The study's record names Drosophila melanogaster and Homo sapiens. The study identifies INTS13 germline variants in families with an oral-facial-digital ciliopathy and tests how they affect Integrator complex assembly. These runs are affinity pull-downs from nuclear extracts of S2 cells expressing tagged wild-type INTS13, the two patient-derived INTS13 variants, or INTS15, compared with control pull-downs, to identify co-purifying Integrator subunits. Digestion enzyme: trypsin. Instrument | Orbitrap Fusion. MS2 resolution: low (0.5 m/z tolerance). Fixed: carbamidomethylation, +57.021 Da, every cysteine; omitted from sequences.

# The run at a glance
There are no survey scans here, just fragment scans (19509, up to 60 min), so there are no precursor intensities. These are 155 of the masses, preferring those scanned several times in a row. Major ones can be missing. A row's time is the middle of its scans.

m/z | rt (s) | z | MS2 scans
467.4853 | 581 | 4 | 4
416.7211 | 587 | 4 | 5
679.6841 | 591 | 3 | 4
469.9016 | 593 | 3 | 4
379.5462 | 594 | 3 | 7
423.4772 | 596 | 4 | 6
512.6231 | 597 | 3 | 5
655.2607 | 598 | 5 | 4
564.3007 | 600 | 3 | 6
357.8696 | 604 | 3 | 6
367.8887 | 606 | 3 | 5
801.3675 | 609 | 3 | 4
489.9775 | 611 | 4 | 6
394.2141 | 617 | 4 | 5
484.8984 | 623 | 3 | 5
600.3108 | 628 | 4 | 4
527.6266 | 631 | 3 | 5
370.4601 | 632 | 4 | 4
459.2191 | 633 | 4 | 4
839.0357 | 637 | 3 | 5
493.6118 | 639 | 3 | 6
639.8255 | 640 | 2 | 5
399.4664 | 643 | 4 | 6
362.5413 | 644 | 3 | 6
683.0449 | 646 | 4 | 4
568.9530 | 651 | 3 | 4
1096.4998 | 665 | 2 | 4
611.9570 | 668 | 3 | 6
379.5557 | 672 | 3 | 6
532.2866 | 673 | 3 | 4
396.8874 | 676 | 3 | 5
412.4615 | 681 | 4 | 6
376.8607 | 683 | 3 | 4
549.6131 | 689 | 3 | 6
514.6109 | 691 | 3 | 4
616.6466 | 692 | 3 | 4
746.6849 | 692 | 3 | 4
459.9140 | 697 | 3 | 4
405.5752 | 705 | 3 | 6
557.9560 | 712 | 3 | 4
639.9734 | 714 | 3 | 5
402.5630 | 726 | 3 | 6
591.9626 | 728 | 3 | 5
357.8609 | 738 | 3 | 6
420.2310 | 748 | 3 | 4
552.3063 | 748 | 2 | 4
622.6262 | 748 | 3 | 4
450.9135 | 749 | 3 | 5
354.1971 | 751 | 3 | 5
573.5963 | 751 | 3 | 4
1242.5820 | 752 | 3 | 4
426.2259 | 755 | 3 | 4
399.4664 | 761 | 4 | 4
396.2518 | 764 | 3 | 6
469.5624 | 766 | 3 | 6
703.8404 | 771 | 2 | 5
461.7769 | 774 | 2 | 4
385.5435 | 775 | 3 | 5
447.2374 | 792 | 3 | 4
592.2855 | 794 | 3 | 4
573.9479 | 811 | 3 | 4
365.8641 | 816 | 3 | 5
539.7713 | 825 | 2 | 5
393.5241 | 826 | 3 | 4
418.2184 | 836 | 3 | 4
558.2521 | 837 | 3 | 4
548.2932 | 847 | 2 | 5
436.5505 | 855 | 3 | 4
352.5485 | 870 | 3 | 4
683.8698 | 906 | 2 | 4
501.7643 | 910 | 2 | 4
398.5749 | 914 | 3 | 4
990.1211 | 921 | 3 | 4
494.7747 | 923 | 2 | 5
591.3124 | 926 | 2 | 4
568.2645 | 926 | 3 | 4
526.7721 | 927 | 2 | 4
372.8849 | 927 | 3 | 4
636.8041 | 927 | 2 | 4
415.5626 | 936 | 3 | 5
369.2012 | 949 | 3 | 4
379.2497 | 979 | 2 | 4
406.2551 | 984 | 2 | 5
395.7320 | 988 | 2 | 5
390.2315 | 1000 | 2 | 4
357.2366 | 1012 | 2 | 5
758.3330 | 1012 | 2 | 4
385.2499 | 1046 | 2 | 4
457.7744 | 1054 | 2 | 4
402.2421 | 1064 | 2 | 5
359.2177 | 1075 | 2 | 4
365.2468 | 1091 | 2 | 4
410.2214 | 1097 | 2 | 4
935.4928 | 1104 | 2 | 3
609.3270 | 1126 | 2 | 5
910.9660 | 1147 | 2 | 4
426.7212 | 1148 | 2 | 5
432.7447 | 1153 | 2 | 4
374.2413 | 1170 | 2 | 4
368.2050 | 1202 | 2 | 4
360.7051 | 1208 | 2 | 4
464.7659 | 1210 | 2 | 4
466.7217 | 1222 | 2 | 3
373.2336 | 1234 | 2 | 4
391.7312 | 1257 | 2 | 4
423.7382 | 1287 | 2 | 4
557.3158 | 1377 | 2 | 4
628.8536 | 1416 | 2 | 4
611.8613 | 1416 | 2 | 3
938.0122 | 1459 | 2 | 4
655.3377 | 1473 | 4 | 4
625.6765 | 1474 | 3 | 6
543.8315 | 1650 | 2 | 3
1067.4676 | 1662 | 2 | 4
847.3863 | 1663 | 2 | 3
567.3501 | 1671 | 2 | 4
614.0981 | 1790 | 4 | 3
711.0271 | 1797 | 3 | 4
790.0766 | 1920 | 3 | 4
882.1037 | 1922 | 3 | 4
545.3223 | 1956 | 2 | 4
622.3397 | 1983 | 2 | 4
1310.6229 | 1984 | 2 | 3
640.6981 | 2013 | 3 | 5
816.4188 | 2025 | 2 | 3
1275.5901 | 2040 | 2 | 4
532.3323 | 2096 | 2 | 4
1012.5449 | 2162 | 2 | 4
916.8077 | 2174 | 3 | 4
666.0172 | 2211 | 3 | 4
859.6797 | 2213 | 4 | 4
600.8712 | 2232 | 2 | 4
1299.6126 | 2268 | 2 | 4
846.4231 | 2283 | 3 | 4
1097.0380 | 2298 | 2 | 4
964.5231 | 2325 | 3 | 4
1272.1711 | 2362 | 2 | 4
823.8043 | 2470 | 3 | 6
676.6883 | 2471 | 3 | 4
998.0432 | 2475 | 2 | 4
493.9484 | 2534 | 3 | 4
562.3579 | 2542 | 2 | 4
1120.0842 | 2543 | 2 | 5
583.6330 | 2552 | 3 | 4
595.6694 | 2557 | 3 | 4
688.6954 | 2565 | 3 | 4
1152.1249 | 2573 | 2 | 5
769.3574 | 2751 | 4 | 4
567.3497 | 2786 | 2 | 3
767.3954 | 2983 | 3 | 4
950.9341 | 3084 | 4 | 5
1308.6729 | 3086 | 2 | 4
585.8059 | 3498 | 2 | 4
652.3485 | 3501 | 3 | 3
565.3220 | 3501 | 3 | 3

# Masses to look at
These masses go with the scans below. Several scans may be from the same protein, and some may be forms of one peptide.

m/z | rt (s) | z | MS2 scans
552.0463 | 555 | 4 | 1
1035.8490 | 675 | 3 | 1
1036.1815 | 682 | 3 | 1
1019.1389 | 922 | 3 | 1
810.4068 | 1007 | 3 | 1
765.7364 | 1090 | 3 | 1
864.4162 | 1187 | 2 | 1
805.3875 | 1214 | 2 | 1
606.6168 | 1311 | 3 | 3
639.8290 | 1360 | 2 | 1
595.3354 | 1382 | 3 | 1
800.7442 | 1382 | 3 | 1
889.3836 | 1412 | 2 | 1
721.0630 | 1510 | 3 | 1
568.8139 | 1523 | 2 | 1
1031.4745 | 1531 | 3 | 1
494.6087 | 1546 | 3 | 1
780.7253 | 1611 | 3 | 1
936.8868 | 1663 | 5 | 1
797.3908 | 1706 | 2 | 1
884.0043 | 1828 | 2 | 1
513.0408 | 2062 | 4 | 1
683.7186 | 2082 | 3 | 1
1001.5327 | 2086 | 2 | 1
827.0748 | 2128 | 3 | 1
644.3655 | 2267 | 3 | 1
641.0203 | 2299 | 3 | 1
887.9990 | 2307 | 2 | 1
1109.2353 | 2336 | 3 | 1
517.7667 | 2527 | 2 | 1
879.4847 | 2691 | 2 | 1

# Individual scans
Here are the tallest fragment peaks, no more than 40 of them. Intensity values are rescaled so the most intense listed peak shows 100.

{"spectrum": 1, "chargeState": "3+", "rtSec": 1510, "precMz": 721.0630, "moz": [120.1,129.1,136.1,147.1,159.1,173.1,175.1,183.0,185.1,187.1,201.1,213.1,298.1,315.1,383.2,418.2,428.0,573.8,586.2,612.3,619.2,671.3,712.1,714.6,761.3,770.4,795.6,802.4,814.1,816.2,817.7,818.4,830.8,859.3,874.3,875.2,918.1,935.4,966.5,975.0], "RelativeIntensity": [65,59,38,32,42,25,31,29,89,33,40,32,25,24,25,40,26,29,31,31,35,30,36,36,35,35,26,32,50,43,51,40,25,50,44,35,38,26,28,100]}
Peak identities: 175.1 -> y1 +R, 418.2 -> y4 +GSV, 859.3 -> y8, 612.3 -> y11²⁺ +VHQ, 761.3 -> y14²⁺ +AQV, 817.7 -> y15²⁺ +L, 874.3 -> y16²⁺ +L, 918.1 -> y17²⁺ +S, 975.0 -> y18²⁺ +N, 213.1 -> b2 +LV, 935.4 -> b18-H2O²⁺, 185.1 -> a2
Shortlist:
  LVNSLLAQVVHQPTQN(deam)GSVR - high, 85%
  another sequence or form - very low, 15%
Source protein: Nuclear pore complex protein Nup93-1 (Nup93-1, Q9XZ06, Drosophila melanogaster)

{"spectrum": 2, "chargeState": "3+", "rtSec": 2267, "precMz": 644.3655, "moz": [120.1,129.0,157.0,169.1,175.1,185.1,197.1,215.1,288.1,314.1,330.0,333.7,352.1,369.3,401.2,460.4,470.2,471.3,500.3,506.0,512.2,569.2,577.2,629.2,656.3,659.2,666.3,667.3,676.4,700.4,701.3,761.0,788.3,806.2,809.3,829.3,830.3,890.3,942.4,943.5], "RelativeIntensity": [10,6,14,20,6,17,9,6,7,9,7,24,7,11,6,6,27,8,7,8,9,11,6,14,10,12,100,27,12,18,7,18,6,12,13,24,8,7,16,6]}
Peak identities: 175.1 -> y1 +R, 288.1 -> y2 +L, 401.2 -> y3 +L, 500.3 -> y4 +V, 629.2 -> y5 +E, 700.4 -> y6 +A, 829.3 -> y7 +E, 942.4 -> y8 +I, 761.0 -> y14²⁺, 809.3 -> y15²⁺ +P, 185.1 -> b2 +AL, 314.1 -> b3 +E, 890.3 -> b9, 512.2 -> y9-H2O²⁺, 577.2 -> a6, 676.4 -> a7, 157.0 -> a2 or y1-H2O, 701.3 -> y6 13C, 830.3 -> y7 13C, 943.5 -> y8 13C
Shortlist:
  ALEPPPVDAVIEAEVLLR - very high, 99%
Source protein: Dosage compensation regulator mle (mle, P24785, Drosophila melanogaster)

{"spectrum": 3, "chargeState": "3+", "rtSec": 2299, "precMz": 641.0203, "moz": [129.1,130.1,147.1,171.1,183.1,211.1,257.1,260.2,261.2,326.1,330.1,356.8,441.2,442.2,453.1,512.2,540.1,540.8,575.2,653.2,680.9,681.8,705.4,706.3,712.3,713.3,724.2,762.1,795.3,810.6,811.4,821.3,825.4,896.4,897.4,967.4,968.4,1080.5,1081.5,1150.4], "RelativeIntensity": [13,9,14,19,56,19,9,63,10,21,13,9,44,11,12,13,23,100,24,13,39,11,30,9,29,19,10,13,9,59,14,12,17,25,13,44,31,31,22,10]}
Peak identities: 147.1 -> y1 +K, 260.2 -> y2 +L, 575.2 -> y5 +SLD, 712.3 -> y6 +H, 356.8 -> y6²⁺, 825.4 -> y7 +I, 896.4 -> y8 +A, 967.4 -> y9 +A, 1080.5 -> y10 +I, 540.8 -> y10²⁺, 705.4 -> y13²⁺ +DDV, 762.1 -> y14²⁺ +I, 810.6 -> y15²⁺ +P, 171.1 -> b2 +LG, 512.2 -> b5 +MPI, 724.2 -> b7-H2O, 897.4 -> y8 13C, 968.4 -> y9 13C, 1081.5 -> y10 13C
Shortlist:
  LGMPIDDVIAAIHSLDLK - very high, 99%
Source protein: Formin-like protein (Frl, Q9VUC6, Drosophila melanogaster)

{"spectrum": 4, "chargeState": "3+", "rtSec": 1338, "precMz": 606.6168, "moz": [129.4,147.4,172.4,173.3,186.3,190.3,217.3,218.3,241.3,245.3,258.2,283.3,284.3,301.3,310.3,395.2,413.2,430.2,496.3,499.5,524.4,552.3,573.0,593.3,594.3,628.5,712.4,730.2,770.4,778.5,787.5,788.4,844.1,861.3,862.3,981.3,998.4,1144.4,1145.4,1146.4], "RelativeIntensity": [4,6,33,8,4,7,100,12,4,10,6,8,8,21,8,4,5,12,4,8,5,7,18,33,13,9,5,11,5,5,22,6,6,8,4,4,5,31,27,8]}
Peak identities: nothing assigned
Shortlist: none found

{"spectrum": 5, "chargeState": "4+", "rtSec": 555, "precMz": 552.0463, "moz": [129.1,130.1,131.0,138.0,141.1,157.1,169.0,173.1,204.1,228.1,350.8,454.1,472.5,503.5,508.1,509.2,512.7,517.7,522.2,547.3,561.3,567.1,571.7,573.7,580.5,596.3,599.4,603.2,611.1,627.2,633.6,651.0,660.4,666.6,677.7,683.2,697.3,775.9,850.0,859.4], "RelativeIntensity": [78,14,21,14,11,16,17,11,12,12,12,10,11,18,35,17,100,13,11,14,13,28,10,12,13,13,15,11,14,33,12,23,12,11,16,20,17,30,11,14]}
Peak identities: 596.3 -> y5, 697.3 -> y6 +T, 522.2 -> y10²⁺, 775.9 -> y15²⁺, 627.2 -> y18³⁺ +TVK, 683.2 -> y20³⁺ +PA, 129.1 -> y1-H2O, 131.0 -> a2, 228.1 -> a3, 517.7 -> b11²⁺ or y15³⁺
Shortlist:
  SAPATVKPPANQSSATTSPHKK - very high, 99%
Source protein: Centrosome-associated zinc finger protein Cp190 (Cp190, Q24478, Drosophila melanogaster)

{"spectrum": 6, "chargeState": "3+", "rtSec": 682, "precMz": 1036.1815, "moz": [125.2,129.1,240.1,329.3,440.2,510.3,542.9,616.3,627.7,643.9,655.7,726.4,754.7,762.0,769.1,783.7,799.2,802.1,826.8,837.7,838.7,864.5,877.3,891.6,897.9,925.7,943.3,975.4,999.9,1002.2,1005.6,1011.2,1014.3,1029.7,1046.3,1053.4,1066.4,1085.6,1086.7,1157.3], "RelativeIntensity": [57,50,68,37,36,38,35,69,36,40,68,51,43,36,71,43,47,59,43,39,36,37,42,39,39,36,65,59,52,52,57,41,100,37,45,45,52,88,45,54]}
Peak identities: 616.3 -> y6, 943.3 -> y9 +AQQ, 1014.3 -> y10 +A, 1085.6 -> y11 +A, 1053.4 -> b8, 975.4 -> b15²⁺, 1011.2 -> b16²⁺ +A, 1046.3 -> b17²⁺ +A, 129.1 -> a1 or y1-H2O, 1029.7 -> precursor-H2O³⁺, 1086.7 -> y11 13C
Shortlist:
  RQQQQQQQQQQQQQQAAAAQQAAQQAK isolated at M+1 - high, 90%
Source protein: Grunge, isoform J (Gug, M9PHT1, Drosophila melanogaster)

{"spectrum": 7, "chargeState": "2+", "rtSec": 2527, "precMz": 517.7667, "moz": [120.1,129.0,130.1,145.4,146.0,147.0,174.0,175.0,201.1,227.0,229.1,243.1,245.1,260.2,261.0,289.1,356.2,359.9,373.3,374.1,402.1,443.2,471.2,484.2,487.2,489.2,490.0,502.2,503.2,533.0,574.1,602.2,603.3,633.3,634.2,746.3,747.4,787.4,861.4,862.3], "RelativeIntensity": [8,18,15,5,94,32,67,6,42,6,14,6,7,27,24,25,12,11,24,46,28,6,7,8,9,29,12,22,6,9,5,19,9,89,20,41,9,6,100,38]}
Peak identities: 147.0 -> y1 +K, 260.2 -> y2 +L, 373.3 -> y3 +L, 502.2 -> y4 +E, 633.3 -> y5 +M, 746.3 -> y6 +L, 861.4 -> y7 +D, 174.0 -> b1 +(ac)-M, 289.1 -> b2 +D, 402.1 -> b3 +L, 129.0 -> y1-H2O, 243.1 -> y2-NH3, 356.2 -> y3-NH3, 484.2 -> y4-H2O, 146.0 -> a1, 374.1 -> a3, 503.2 -> y4 13C, 634.2 -> y5 13C, 747.4 -> y6 13C, 862.3 -> y7 13C
Shortlist:
  (ac)-MDLMELLK - very high, 99%
Source protein: Nuclear pore complex protein Nup93-1 (Nup93-1, Q9XZ06, Drosophila melanogaster)

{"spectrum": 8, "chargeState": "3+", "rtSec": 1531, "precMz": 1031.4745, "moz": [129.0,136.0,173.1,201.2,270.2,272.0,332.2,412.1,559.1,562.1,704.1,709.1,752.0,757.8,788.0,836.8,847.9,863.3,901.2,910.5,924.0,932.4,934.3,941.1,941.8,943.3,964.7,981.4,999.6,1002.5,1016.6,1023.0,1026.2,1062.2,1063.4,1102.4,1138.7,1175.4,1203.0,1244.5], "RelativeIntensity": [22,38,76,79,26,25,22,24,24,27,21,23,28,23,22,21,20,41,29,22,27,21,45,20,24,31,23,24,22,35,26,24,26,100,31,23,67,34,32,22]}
Peak identities: 562.1 -> y5, 863.3 -> y8 +DSV, 934.3 -> y9 +A, 1175.4 -> y12 +LGA, 941.8 -> y18²⁺, 999.6 -> y19²⁺ +D, 1138.7 -> y21²⁺ +YD, 1203.0 -> y22²⁺ +E, 941.1 -> y26³⁺, 964.7 -> y27³⁺ +A, 1002.5 -> y28³⁺ +L, 201.2 -> b2 +SL, 272.0 -> b3 +A, 559.1 -> b6 +GTE, 412.1 -> b5-H2O, 173.1 -> a2, 136.0 -> Y immonium
Shortlist:
  SLAGTEEEYDDSQIYSELGAADSVESAKK - high, 90%
Source protein: Centrosome-associated zinc finger protein Cp190 (Cp190, Q24478, Drosophila melanogaster)

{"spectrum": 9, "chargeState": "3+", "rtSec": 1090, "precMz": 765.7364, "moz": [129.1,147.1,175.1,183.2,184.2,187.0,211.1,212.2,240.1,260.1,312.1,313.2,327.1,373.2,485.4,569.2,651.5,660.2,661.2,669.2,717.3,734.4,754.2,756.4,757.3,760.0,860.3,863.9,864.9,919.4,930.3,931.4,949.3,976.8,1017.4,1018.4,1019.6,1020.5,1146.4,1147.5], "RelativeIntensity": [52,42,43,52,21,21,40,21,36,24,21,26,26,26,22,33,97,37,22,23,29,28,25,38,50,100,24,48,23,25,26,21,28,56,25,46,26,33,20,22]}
Peak identities: 147.1 -> y1 +K, 260.1 -> y2 +L, 373.2 -> y3 +I, 187.0 -> y3²⁺, 485.4 -> y9²⁺, 863.9 -> y16²⁺, 976.8 -> y18²⁺ +PQ, 651.5 -> y18³⁺, 1020.5 -> y19²⁺ +S, 569.2 -> b5, 1018.4 -> b19²⁺, 240.1 -> b2-NH3, 327.1 -> b3-NH3, 129.1 -> y1-H2O or b2²⁺, 919.4 -> y17-NH3²⁺ or y17-H2O²⁺, 760.0 -> precursor-H2O³⁺
Shortlist:
  QQSPQGTQTQLEHGSTTIILK - high, 90%
Source protein: Centrosome-associated zinc finger protein Cp190 (Cp190, Q24478, Drosophila melanogaster)

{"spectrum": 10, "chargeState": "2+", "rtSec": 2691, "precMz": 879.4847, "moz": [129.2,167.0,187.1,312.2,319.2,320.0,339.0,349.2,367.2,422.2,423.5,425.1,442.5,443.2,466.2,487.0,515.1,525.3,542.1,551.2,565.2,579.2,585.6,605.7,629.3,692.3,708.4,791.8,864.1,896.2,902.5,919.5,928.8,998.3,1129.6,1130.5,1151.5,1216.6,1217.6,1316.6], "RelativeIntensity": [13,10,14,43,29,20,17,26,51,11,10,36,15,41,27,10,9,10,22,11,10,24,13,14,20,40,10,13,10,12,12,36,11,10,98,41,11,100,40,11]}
Peak identities: 319.2 -> y3 +GSR, 466.2 -> y4 +F, 579.2 -> y5 +L, 692.3 -> y6 +I, 919.5 -> y8 +QV, 1129.6 -> y10 +PL, 565.2 -> y10²⁺, 1216.6 -> y11 +S, 312.2 -> b3 +(pyro)-QLS, 443.2 -> b4 +M, 542.1 -> b5 +V, 629.3 -> b6 +S, 902.5 -> y8-NH3, 425.1 -> b4-H2O, 525.3 -> b5-NH3, 708.4 -> b7-H2O, 1130.5 -> y10 13C, 1217.6 -> y11 13C
Shortlist:
  (pyro)-QLSMVSPLQVILFGSR - very high, 99%
Source protein: Dosage compensation regulator mle (mle, P24785, Drosophila melanogaster)

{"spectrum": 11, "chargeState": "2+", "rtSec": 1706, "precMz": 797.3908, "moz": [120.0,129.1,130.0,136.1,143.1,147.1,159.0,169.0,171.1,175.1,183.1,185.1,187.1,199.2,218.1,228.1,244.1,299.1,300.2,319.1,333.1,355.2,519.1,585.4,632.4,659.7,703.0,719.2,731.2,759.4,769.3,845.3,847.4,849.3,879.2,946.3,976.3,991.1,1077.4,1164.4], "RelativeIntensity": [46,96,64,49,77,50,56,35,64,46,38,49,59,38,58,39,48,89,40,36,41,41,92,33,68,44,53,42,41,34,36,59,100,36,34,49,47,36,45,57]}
Peak identities: 147.1 -> y1 +K, 218.1 -> y2 +A, 333.1 -> y3 +D, 519.1 -> y4 +W, 632.4 -> y5 +I, 845.3 -> y7 +NV, 976.3 -> y8 +M, 1077.4 -> y9 +T, 1164.4 -> y10 +S, 171.1 -> b2 +GL, 299.1 -> b3 +Q, 129.1 -> y1-H2O, 143.1 -> a2, 731.2 -> y6 or b7-H2O, 159.0 -> W immonium
Shortlist:
  GLQMSTMNVIWDAK - very high, 99%
Source protein: Dosage compensation regulator mle (mle, P24785, Drosophila melanogaster)

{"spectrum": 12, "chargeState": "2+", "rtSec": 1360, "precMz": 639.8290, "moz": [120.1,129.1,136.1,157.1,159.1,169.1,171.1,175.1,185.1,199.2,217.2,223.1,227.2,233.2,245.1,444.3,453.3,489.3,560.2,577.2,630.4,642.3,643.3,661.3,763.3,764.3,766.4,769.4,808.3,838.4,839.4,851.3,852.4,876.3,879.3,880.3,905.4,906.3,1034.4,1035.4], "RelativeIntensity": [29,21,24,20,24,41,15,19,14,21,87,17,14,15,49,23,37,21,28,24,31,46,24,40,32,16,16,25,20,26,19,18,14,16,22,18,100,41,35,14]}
Peak identities: 175.1 -> y1 +R, 489.3 -> y4 +SNL, 560.2 -> y5 +A, 661.3 -> y6 +T, 808.3 -> y7 +F, 905.4 -> y8 +P, 453.3 -> y8²⁺, 1034.4 -> y9 +E, 245.1 -> b2 +IM, 157.1 -> y1-H2O, 444.3 -> y8-H2O²⁺, 217.2 -> a2, 630.4 -> precursor-H2O²⁺, 120.1 -> F immonium, 906.3 -> y8 13C, 1035.4 -> y9 13C
Shortlist:
  IMEPFTASNLR - very high, 99%
Source protein: Protein Peter pan (ppan, Q9VDE5, Drosophila melanogaster)

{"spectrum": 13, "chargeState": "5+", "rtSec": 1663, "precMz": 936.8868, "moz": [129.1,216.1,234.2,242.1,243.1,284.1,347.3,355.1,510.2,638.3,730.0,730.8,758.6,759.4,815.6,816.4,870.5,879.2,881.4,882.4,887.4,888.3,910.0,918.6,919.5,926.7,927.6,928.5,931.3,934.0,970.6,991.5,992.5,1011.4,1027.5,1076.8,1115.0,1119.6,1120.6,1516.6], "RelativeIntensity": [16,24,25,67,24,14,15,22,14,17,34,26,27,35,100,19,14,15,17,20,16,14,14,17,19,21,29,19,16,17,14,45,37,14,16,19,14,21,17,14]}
Peak identities: nothing assigned
Shortlist: unidentified

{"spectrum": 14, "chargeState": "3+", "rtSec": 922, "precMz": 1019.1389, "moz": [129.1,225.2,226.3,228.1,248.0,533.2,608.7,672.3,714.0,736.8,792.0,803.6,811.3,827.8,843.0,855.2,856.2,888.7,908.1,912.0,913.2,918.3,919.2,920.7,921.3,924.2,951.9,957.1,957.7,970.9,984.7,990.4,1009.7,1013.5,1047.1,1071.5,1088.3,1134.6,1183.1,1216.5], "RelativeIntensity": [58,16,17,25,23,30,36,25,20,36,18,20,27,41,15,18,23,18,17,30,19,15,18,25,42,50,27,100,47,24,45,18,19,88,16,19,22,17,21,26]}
Peak identities: 248.0 -> y2 +TK, 533.2 -> y5 +ATL, 990.4 -> y10, 736.8 -> y14²⁺, 984.7 -> y18²⁺, 714.0 -> y20³⁺ +GD, 924.2 -> y25³⁺, 957.1 -> y26³⁺ +V, 672.3 -> b6, 1088.3 -> b10, 921.3 -> b16²⁺, 803.6 -> b22³⁺, 129.1 -> y1-H2O, 912.0 -> b16-H2O²⁺, 919.2 -> y9 or y17-NH3²⁺
Shortlist:
  ADVKEEDEGDNHEDEKPQASALDATLTK - high, 90%
Source protein: RRP15-like protein (CG3817, Q9VFE6, Drosophila melanogaster)

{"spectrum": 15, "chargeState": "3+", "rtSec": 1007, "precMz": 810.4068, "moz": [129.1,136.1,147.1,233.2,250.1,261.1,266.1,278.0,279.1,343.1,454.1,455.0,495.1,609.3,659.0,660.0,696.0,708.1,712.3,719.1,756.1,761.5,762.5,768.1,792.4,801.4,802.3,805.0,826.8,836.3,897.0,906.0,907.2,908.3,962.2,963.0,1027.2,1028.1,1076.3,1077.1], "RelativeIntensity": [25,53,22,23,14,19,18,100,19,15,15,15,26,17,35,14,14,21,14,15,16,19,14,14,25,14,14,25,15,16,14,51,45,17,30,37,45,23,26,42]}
Peak identities: 147.1 -> y1 +K, 659.0 -> y12²⁺, 826.8 -> y15²⁺ +AHQ, 906.0 -> y17²⁺ +SA, 1027.2 -> y19²⁺ +EL, 278.0 -> b2 +YN, 129.1 -> y1-H2O, 897.0 -> y17-H2O²⁺, 261.1 -> b2-NH3, 801.4 -> b15-H2O²⁺, 250.1 -> a2, 1076.3 -> y20²⁺ or b20-H2O²⁺, 136.1 -> Y immonium
Shortlist:
  YNVELSAAHQPPSKPGYQDSLK - high, 90%
Source protein: Grunge, isoform J (Gug, M9PHT1, Drosophila melanogaster)

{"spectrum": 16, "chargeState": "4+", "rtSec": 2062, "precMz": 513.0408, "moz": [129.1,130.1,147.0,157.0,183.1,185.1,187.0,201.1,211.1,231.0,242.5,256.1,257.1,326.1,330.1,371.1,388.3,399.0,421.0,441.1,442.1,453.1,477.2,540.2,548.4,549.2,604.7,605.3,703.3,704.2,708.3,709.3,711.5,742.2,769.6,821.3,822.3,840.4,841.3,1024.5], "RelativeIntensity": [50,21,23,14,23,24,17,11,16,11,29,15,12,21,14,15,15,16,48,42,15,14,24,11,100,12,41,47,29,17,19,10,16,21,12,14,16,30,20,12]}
Relative to scan 3, the neutral mass is about 128.10 Da heavier. Recurring here: that scan's y1. Shifted by that mass, divided by the ion's charge: scan 3's y2 to 388.3 (y3 here), y5 to 703.3 (y6 here), y6 to 840.4 (y7 here), y8 to 1024.5 (y9 here), y10²⁺ to 604.7 (y11²⁺ here).
Peak identities: 147.0 -> y1 +K, 388.3 -> y3 +LK, 703.3 -> y6 +SLD, 840.4 -> y7 +H, 477.2 -> y8²⁺ +I, 1024.5 -> y9 +A, 548.4 -> y10²⁺ +A, 604.7 -> y11²⁺ +I, 769.6 -> y14²⁺ +DDV, 399.0 -> b4, 742.2 -> b7 +IDD, 129.1 -> y1-H2O, 708.3 -> b14-H2O²⁺, 371.1 -> y3-NH3 or a4, 421.0 -> y7²⁺ or b8²⁺, 822.3 -> y7-H2O or b16-H2O²⁺, 704.2 -> y6 13C
Shortlist:
  LGMPIDDVIAAIHSLDLKK - very high, 99%
Source protein: Formin-like protein (Frl, Q9VUC6, Drosophila melanogaster)

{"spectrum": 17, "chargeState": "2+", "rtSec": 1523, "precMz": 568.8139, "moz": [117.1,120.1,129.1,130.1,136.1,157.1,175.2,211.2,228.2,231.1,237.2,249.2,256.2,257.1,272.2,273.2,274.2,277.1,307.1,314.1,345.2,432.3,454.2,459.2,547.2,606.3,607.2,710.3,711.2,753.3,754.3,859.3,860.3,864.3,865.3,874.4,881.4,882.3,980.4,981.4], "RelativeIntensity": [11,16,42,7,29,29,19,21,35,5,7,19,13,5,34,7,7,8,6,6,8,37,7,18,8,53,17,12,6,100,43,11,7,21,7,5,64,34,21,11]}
Peak identities: 175.2 -> y1 +R, 274.2 -> y2 +V, 345.2 -> y3 +A, 459.2 -> y4 +N, 606.3 -> y5 +F, 753.3 -> y6 +F, 881.4 -> y7 +Q, 980.4 -> y8 +V, 157.1 -> b2 +GV, 864.3 -> y7-NH3, 129.1 -> a2, 228.2 -> a3, 256.2 -> b3 or y2-H2O, 120.1 -> F immonium, 607.2 -> y5 13C, 754.3 -> y6 13C, 865.3 -> y7-NH3 13C, 882.3 -> y7 13C, 981.4 -> y8 13C
Shortlist:
  GVVQFFNAVR - very high, 99%
Source protein: RRP15-like protein (CG3817, Q9VFE6, Drosophila melanogaster)

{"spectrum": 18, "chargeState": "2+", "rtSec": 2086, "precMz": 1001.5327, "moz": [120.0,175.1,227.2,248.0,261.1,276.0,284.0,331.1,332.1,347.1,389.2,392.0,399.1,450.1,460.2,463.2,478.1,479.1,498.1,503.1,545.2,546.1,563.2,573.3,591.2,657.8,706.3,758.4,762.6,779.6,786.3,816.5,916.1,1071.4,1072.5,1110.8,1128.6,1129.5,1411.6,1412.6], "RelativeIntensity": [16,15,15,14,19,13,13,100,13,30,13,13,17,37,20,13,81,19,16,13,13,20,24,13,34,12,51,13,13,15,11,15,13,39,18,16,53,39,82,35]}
Peak identities: 175.1 -> y1 +R, 545.2 -> y5, 786.3 -> y7 +IQ, 1071.4 -> y10 +PTS, 1128.6 -> y11 +G, 657.8 -> y12²⁺ +W, 1411.6 -> y13 +P, 706.3 -> y13²⁺, 331.1 -> b3 +MAQ, 478.1 -> b4 +F, 591.2 -> b5 +I, 460.2 -> b4-H2O, 573.3 -> b5-H2O, 450.1 -> a4, 563.2 -> a5, 120.0 -> F immonium, 479.1 -> b4 13C, 1072.5 -> y10 13C, 1412.6 -> y13 13C
Shortlist:
  MAQFIPWGPTSIQVALSR - very high, 99%
Source protein: Tubulin gamma-1 chain (gammaTub23C, P23257, Drosophila melanogaster)

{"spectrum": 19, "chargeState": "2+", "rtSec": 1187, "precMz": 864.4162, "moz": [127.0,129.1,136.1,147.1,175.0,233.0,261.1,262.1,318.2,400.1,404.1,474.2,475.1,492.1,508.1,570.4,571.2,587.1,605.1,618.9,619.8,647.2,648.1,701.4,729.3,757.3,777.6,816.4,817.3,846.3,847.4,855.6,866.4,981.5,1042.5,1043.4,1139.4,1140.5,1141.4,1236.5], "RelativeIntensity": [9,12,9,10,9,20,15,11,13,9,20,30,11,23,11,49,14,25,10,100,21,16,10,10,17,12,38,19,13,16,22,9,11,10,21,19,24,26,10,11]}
Peak identities: 404.1 -> y4, 729.3 -> y7 +PID, 816.4 -> y8 +S, 1042.5 -> y10 +PE, 1139.4 -> y11 +P, 570.4 -> y11²⁺, 1236.5 -> y12 +P, 618.9 -> y12²⁺, 647.2 -> y13²⁺ +G, 777.6 -> y15²⁺ +PY, 492.1 -> b5, 474.2 -> b5-H2O, 147.1 -> a2, 175.0 -> y1 or b2, 855.6 -> precursor-H2O²⁺, 136.1 -> Y immonium, 475.1 -> b5-H2O 13C, 817.3 -> y8 13C
Shortlist:
  SSPYGPPPESPIDASAR - very high, 99%
Source protein: Grunge, isoform J (Gug, M9PHT1, Drosophila melanogaster)

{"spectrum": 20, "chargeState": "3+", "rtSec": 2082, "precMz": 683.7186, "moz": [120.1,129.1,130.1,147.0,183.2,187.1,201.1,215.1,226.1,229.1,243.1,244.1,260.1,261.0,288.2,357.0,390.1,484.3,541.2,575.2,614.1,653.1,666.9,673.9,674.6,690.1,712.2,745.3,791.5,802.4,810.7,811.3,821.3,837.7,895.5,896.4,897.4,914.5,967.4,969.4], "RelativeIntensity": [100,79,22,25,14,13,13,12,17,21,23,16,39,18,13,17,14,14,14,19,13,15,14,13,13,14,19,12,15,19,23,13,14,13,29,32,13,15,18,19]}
Compared with scan 3, the neutral mass is about 128.09 Da heavier. Shared peaks include scan 3's y1, y2, y5, y6, y8, y9 and y15²⁺.
Peak identities: 147.0 -> y1 +K, 260.1 -> y2 +L, 575.2 -> y5 +SLD, 288.2 -> y5²⁺, 712.2 -> y6 +H, 896.4 -> y8 +AI, 967.4 -> y9 +A, 484.3 -> y9²⁺, 810.7 -> y15²⁺, 969.4 -> b9, 837.7 -> b16²⁺, 129.1 -> y1-H2O, 243.1 -> y2-NH3, 895.5 -> b17²⁺ or y17-H2O²⁺, 897.4 -> y8 13C
Shortlist:
  KLGMPIDDVIAAIHSLDLK - very high, 99%
Source protein: Formin-like protein (Frl, Q9VUC6, Drosophila melanogaster)

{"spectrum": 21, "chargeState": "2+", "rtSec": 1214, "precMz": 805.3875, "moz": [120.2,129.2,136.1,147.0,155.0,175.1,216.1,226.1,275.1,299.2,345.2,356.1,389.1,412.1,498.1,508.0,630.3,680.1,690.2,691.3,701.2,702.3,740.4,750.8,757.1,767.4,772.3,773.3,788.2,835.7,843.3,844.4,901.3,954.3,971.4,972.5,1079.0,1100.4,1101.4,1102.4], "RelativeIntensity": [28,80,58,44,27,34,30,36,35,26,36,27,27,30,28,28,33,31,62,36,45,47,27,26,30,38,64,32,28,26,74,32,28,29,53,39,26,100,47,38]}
Peak identities: 147.0 -> y1 +K, 275.1 -> y3 +AG, 630.3 -> y8, 701.2 -> y9 +A, 772.3 -> y10 +A, 843.3 -> y11 +A, 971.4 -> y12 +Q, 508.0 -> b4, 767.4 -> b6 +MQ, 773.3 -> y10 13C, 844.4 -> y11 13C, 972.5 -> y12 13C
Shortlist:
  YSQEMQAAAAAAAAAGK - very high, 99%
Source protein: Grunge, isoform J (Gug, M9PHT1, Drosophila melanogaster)

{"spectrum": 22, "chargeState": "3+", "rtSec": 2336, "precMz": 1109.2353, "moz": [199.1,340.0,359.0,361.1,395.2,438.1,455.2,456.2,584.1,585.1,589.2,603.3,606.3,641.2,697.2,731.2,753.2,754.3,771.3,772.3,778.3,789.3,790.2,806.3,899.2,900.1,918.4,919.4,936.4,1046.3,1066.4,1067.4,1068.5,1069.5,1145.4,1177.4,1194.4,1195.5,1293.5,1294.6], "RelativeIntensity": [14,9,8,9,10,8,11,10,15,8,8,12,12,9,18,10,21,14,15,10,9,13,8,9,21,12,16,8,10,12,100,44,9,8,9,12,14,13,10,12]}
Peak identities: 361.1 -> y3 +TLK, 806.3 -> y7, 1066.4 -> y9 +PY, 1194.4 -> y10 +Q, 1293.5 -> y11 +V, 603.3 -> b5, 789.3 -> b7 +SV, 936.4 -> b8 +F, 1177.4 -> y10-NH3, 438.1 -> b4-H2O, 771.3 -> b7-H2O, 199.1 -> a2, 918.4 -> b8-H2O or b16²⁺, 790.2 -> b7 13C, 1067.4 -> y9 13C
Shortlist:
  LIQTFSVFPNQDEISDVVVQPYNSMLTLK - high, 90%
Source protein: Tubulin gamma-1 chain (gammaTub23C, P23257, Drosophila melanogaster)

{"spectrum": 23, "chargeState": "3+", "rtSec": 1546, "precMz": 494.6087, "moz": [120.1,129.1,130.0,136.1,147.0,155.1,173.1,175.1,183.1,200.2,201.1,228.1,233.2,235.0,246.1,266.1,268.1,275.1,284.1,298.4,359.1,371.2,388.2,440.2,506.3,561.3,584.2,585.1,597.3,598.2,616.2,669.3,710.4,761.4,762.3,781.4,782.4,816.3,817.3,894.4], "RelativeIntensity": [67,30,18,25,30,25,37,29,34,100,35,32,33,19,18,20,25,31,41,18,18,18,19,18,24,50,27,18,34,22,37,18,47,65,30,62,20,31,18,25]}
Peak identities: 147.0 -> y1 +K, 284.1 -> y2 +H, 597.3 -> y5 +SLI, 710.4 -> y6 +L, 781.4 -> y7 +A, 894.4 -> y8 +I, 129.1 -> y1-H2O, 266.1 -> y2-H2O, 183.1 -> b2-H2O, 173.1 -> a2, 782.4 -> y7 13C
Shortlist:
  EAINCIALSLIHK - very high, 99%
Source protein: Formin-like protein (Frl, Q9VUC6, Drosophila melanogaster)

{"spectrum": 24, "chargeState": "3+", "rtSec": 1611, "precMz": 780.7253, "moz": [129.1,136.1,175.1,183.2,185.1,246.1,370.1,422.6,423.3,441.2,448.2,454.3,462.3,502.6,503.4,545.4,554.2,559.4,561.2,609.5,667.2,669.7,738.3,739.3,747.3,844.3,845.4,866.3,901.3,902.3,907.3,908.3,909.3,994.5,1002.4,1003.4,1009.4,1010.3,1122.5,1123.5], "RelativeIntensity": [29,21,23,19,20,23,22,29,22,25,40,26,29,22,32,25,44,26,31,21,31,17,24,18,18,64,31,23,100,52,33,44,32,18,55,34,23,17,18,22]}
Peak identities: 175.1 -> y1 +R, 448.2 -> y3 +CL, 561.2 -> y4 +L, 747.3 -> y5 +W, 844.3 -> y6 +P, 422.6 -> y6²⁺, 901.3 -> y7 +G, 1002.4 -> y8 +T, 609.5 -> y10²⁺ +NT, 370.1 -> b3 +TMH, 441.2 -> b4 +A, 554.2 -> b5 +L, 667.2 -> b6 +I, 738.3 -> b7 +A, 866.3 -> b8 +Q, 462.3 -> b9²⁺ +G, 994.5 -> b10 +A, 1123.5 -> b11 +E, 669.7 -> b13²⁺ +NT, 845.4 -> y6 13C, 902.3 -> y7 13C, 1003.4 -> y8 13C
Shortlist:
  TMHALIAQGAENTTGPWLCLR - very high, 99%
Source protein: Centrosome-associated zinc finger protein Cp190 (Cp190, Q24478, Drosophila melanogaster)

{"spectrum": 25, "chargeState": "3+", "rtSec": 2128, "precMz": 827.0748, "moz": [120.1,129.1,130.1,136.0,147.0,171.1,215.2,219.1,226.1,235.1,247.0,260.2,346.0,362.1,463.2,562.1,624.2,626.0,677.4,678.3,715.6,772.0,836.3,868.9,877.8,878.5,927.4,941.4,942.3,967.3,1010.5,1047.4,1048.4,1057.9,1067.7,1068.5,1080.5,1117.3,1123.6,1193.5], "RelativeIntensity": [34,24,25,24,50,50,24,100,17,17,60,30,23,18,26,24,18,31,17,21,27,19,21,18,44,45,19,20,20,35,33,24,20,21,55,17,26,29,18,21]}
Peak identities: 147.0 -> y1 +K, 678.3 -> y6, 836.3 -> y8 +SA, 967.3 -> y9 +M, 1080.5 -> y10 +L, 1193.5 -> y11 +I, 715.6 -> y13²⁺ +HV, 772.0 -> y14²⁺ +L, 877.8 -> y16²⁺ +PD, 1010.5 -> y18²⁺ +TY, 1067.7 -> y19²⁺ +D, 1117.3 -> y20²⁺ +V, 247.0 -> b2 +DM, 346.0 -> b3 +V, 562.1 -> b5 +DT, 129.1 -> y1-H2O, 130.1 -> y1-NH3, 868.9 -> y16-H2O²⁺, 219.1 -> a2, 136.0 -> Y immonium
Shortlist:
  DMVDTYPDLHVILMSATIDTTK - very high, 99%
Source protein: Dosage compensation regulator mle (mle, P24785, Drosophila melanogaster)

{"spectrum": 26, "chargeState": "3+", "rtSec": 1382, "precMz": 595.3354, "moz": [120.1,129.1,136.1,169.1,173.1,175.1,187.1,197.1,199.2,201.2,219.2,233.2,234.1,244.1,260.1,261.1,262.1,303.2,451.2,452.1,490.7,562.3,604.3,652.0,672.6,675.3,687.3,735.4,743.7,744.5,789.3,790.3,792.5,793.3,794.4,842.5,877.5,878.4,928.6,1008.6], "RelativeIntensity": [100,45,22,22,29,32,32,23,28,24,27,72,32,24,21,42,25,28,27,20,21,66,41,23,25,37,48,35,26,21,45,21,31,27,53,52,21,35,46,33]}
Peak identities: 303.2 -> y2 +RK, 604.3 -> y5 +SVD, 675.3 -> y6 +A, 789.3 -> y7 +N, 652.0 -> y12²⁺, 687.3 -> y13²⁺ +A, 743.7 -> y14²⁺ +I, 794.4 -> y15²⁺ +T, 562.3 -> y16³⁺ +P, 197.1 -> b2 +VP, 129.1 -> y1-H2O, 169.1 -> a2, 790.3 -> y7 13C
Shortlist:
  VPTIATVEALNASVDRK - very high, 99%
Source protein: Grunge, isoform J (Gug, M9PHT1, Drosophila melanogaster)

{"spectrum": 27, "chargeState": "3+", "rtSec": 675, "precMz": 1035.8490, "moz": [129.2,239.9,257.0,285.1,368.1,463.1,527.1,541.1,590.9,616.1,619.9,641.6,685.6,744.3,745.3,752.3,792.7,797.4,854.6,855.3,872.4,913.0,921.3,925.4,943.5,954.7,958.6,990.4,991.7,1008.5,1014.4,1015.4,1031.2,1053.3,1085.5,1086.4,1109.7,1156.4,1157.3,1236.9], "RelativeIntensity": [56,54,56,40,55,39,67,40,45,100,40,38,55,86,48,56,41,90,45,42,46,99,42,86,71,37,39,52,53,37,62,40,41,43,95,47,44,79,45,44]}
Peak identities: 616.1 -> y6, 744.3 -> y7 +Q, 872.4 -> y8 +Q, 943.5 -> y9 +A, 1014.4 -> y10 +A, 1085.5 -> y11 +A, 1156.4 -> y12 +A, 285.1 -> b2 +RQ, 541.1 -> b4 +QQ, 797.4 -> b6 +QQ, 463.1 -> b7²⁺ +Q, 1053.3 -> b8 +Q, 257.0 -> a2, 527.1 -> b8²⁺ or y5-H2O, 925.4 -> b7 or y9-H2O, 745.3 -> y7 13C, 1015.4 -> y10 13C, 1086.4 -> y11 13C, 1157.3 -> y12 13C
Shortlist:
  RQQQQQQQQQQQQQQAAAAQQAAQQAK - very high, 99%
Source protein: Grunge, isoform J (Gug, M9PHT1, Drosophila melanogaster)

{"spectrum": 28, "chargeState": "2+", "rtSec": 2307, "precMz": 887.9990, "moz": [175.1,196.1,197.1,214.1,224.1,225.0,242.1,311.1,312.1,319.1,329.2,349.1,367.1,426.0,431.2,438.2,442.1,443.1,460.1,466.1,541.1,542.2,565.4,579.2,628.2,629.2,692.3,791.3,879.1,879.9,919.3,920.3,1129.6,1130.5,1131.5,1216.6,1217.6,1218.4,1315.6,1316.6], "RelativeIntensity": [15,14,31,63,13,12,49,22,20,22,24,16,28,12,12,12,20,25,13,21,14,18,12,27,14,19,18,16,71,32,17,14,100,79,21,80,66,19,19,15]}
Relative to scan 10, the neutral mass is about 17.03 Da heavier. Shared peaks include scan 10's y3, y4, y5, y6, y8, y10, y10²⁺ and y11. Moved by the same mass: scan 10's b3 to 329.2, b4 to 460.1.
Peak identities: 175.1 -> y1 +R, 319.1 -> y3 +GS, 466.1 -> y4 +F, 579.2 -> y5 +L, 692.3 -> y6 +I, 791.3 -> y7 +V, 919.3 -> y8 +Q, 1129.6 -> y10 +PL, 565.4 -> y10²⁺, 1216.6 -> y11 +S, 1315.6 -> y12 +V, 242.1 -> b2 +QL, 329.2 -> b3 +S, 460.1 -> b4 +M, 224.1 -> b2-H2O, 311.1 -> b3-H2O, 442.1 -> b4-H2O, 443.1 -> b4-NH3, 541.1 -> b5-H2O, 542.2 -> b5-NH3, 628.2 -> b6-H2O, 629.2 -> b6-NH3, 214.1 -> a2, 879.1 -> precursor-H2O²⁺, 1130.5 -> y10 13C, 1217.6 -> y11 13C, 1316.6 -> y12 13C
Shortlist:
  QLSMVSPLQVILFGSR - very high, 99%
Source protein: Dosage compensation regulator mle (mle, P24785, Drosophila melanogaster)

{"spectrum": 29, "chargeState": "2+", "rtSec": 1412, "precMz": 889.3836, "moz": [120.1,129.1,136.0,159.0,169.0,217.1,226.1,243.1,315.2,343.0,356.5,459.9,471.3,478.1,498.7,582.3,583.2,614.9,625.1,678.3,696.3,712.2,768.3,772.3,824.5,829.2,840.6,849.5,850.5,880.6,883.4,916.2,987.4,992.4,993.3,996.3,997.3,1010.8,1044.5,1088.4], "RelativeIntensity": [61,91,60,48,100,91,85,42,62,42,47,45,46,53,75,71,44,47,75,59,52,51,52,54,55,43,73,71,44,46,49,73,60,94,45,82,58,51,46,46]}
Peak identities: 478.1 -> y4, 625.1 -> y5 +F, 772.3 -> y6 +F, 829.2 -> y7 +G, 916.2 -> y8 +S, 987.4 -> y9 +A, 1088.4 -> y10 +T, 217.1 -> a2, 880.6 -> precursor-H2O²⁺, 120.1 -> F immonium
Shortlist:
  LMDSNETASGFFDESK - high, 90%
Source protein: Nuclear pore complex protein Nup93-1 (Nup93-1, Q9XZ06, Drosophila melanogaster)

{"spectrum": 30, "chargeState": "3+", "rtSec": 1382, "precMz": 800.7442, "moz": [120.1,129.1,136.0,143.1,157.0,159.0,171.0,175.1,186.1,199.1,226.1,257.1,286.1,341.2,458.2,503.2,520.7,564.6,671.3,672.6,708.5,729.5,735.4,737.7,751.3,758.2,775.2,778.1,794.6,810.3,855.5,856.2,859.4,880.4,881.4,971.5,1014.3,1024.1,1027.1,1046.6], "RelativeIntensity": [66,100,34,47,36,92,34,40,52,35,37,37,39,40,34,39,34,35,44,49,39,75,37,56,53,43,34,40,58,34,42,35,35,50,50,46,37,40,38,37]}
Peak identities: 175.1 -> y1 +R, 778.1 -> y16²⁺, 171.0 -> b2 +AV, 286.1 -> b3 +D, 1046.6 -> b10, 729.5 -> b15²⁺, 859.4 -> b18²⁺ +SGD, 157.0 -> y1-H2O, 143.1 -> a2
Shortlist:
  AVDMTQSIISGAVSPSGDGVPQKR - high, 90%
Source protein: Exocyst complex component 1 (Sec3, Q9VVG4, Drosophila melanogaster)

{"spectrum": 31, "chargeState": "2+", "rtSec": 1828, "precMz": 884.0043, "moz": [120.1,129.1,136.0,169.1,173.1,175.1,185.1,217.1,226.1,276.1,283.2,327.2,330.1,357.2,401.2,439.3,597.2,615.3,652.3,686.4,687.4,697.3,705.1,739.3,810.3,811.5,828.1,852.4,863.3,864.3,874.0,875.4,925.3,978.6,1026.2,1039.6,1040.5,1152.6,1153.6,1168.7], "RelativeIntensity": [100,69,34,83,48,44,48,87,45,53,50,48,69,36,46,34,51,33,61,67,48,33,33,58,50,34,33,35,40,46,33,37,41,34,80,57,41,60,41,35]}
Peak identities: 175.1 -> y1 +R, 401.2 -> y3 +II, 925.3 -> y8, 1039.6 -> y9 +N, 1152.6 -> y10 +I, 217.1 -> b2 +SE, 330.1 -> b3 +I, 615.3 -> b6 +LTA, 1168.7 -> b11, 597.2 -> b6-H2O, 1040.5 -> y9 13C, 1153.6 -> y10 13C
Shortlist:
  SEILTAINDNPVVIIR - very high, 99%
Source protein: Dosage compensation regulator mle (mle, P24785, Drosophila melanogaster)

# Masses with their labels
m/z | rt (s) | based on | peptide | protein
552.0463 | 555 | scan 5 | SAPATVKPPANQSSATTSPHKK | Cp190
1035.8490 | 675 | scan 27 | RQQQQQQQQQQQQQQAAAAQQAAQQAK | Gug
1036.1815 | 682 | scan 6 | RQQQQQQQQQQQQQQAAAAQQAAQQAK isolated at M+1 | Gug
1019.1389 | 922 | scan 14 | ADVKEEDEGDNHEDEKPQASALDATLTK | CG3817
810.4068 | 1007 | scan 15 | YNVELSAAHQPPSKPGYQDSLK | Gug
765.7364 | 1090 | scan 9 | QQSPQGTQTQLEHGSTTIILK | Cp190
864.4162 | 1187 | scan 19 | SSPYGPPPESPIDASAR | Gug
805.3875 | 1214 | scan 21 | YSQEMQAAAAAAAAAGK | Gug
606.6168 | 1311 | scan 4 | no label | -
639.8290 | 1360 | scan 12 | IMEPFTASNLR | ppan
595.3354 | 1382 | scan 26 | VPTIATVEALNASVDRK | Gug
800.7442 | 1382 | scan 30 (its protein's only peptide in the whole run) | AVDMTQSIISGAVSPSGDGVPQKR | Sec3 (rests on one peptide)
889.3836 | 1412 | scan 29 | LMDSNETASGFFDESK | Nup93-1
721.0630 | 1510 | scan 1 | LVNSLLAQVVHQPTQN(deam)GSVR | Nup93-1
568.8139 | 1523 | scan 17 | GVVQFFNAVR | CG3817
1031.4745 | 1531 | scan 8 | SLAGTEEEYDDSQIYSELGAADSVESAKK | Cp190
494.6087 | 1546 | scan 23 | EAINCIALSLIHK | Frl
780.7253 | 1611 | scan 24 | TMHALIAQGAENTTGPWLCLR | Cp190
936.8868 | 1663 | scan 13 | no label | -
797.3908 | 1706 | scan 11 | GLQMSTMNVIWDAK | mle
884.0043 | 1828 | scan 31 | SEILTAINDNPVVIIR | mle
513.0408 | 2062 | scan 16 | LGMPIDDVIAAIHSLDLKK | Frl
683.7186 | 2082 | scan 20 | KLGMPIDDVIAAIHSLDLK | Frl
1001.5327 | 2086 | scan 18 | MAQFIPWGPTSIQVALSR | gammaTub23C
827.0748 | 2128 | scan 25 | DMVDTYPDLHVILMSATIDTTK | mle
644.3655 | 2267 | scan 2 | ALEPPPVDAVIEAEVLLR | mle
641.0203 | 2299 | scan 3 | LGMPIDDVIAAIHSLDLK | Frl
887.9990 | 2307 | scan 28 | QLSMVSPLQVILFGSR | mle
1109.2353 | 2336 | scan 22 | LIQTFSVFPNQDEISDVVVQPYNSMLTLK | gammaTub23C
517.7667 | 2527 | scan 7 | (ac)-MDLMELLK | Nup93-1
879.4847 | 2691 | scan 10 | (pyro)-QLSMVSPLQVILFGSR | mle

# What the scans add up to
- Scans 1, 7 and 29: 3 peptides of Nuclear pore complex protein Nup93-1 (Nup93-1, Q9XZ06, Drosophila melanogaster). These scans cover residues 1-8, 641-660 and 763-778 of its 823 residues.
- Scans 2, 10, 11, 25, 28 and 31: 5 peptides of Dosage compensation regulator mle (mle, P24785, Drosophila melanogaster). These scans cover residues 391-406, 525-546, 824-841, 951-964 and 1065-1080 of its 1293 residues.
- Scans 3, 16, 20 and 23: 4 peptides of Formin-like protein (Frl, Q9VUC6, Drosophila melanogaster). These scans cover residues 342-354 and 786-805 of its 1183 residues.
- Scans 5, 8, 9 and 24: 4 peptides of Centrosome-associated zinc finger protein Cp190 (Cp190, Q24478, Drosophila melanogaster). These scans cover residues 296-316, 375-396, 454-474 and 723-751 of its 1096 residues.
- Scans 6, 15, 19, 21, 26 and 27: 5 peptides of Grunge, isoform J (Gug, M9PHT1, Drosophila melanogaster). These scans cover residues 518-534, 756-772, 785-806, 931-947 and 1779-1805 of its 2007 residues.
- Scans 14 and 17: 2 peptides of RRP15-like protein (CG3817, Q9VFE6, Drosophila melanogaster). These scans cover residues 93-120 and 152-161 of its 276 residues.
- Scans 18 and 22: 2 peptides of Tubulin gamma-1 chain (gammaTub23C, P23257, Drosophila melanogaster). These scans cover residues 165-193 and 350-367 of its 475 residues.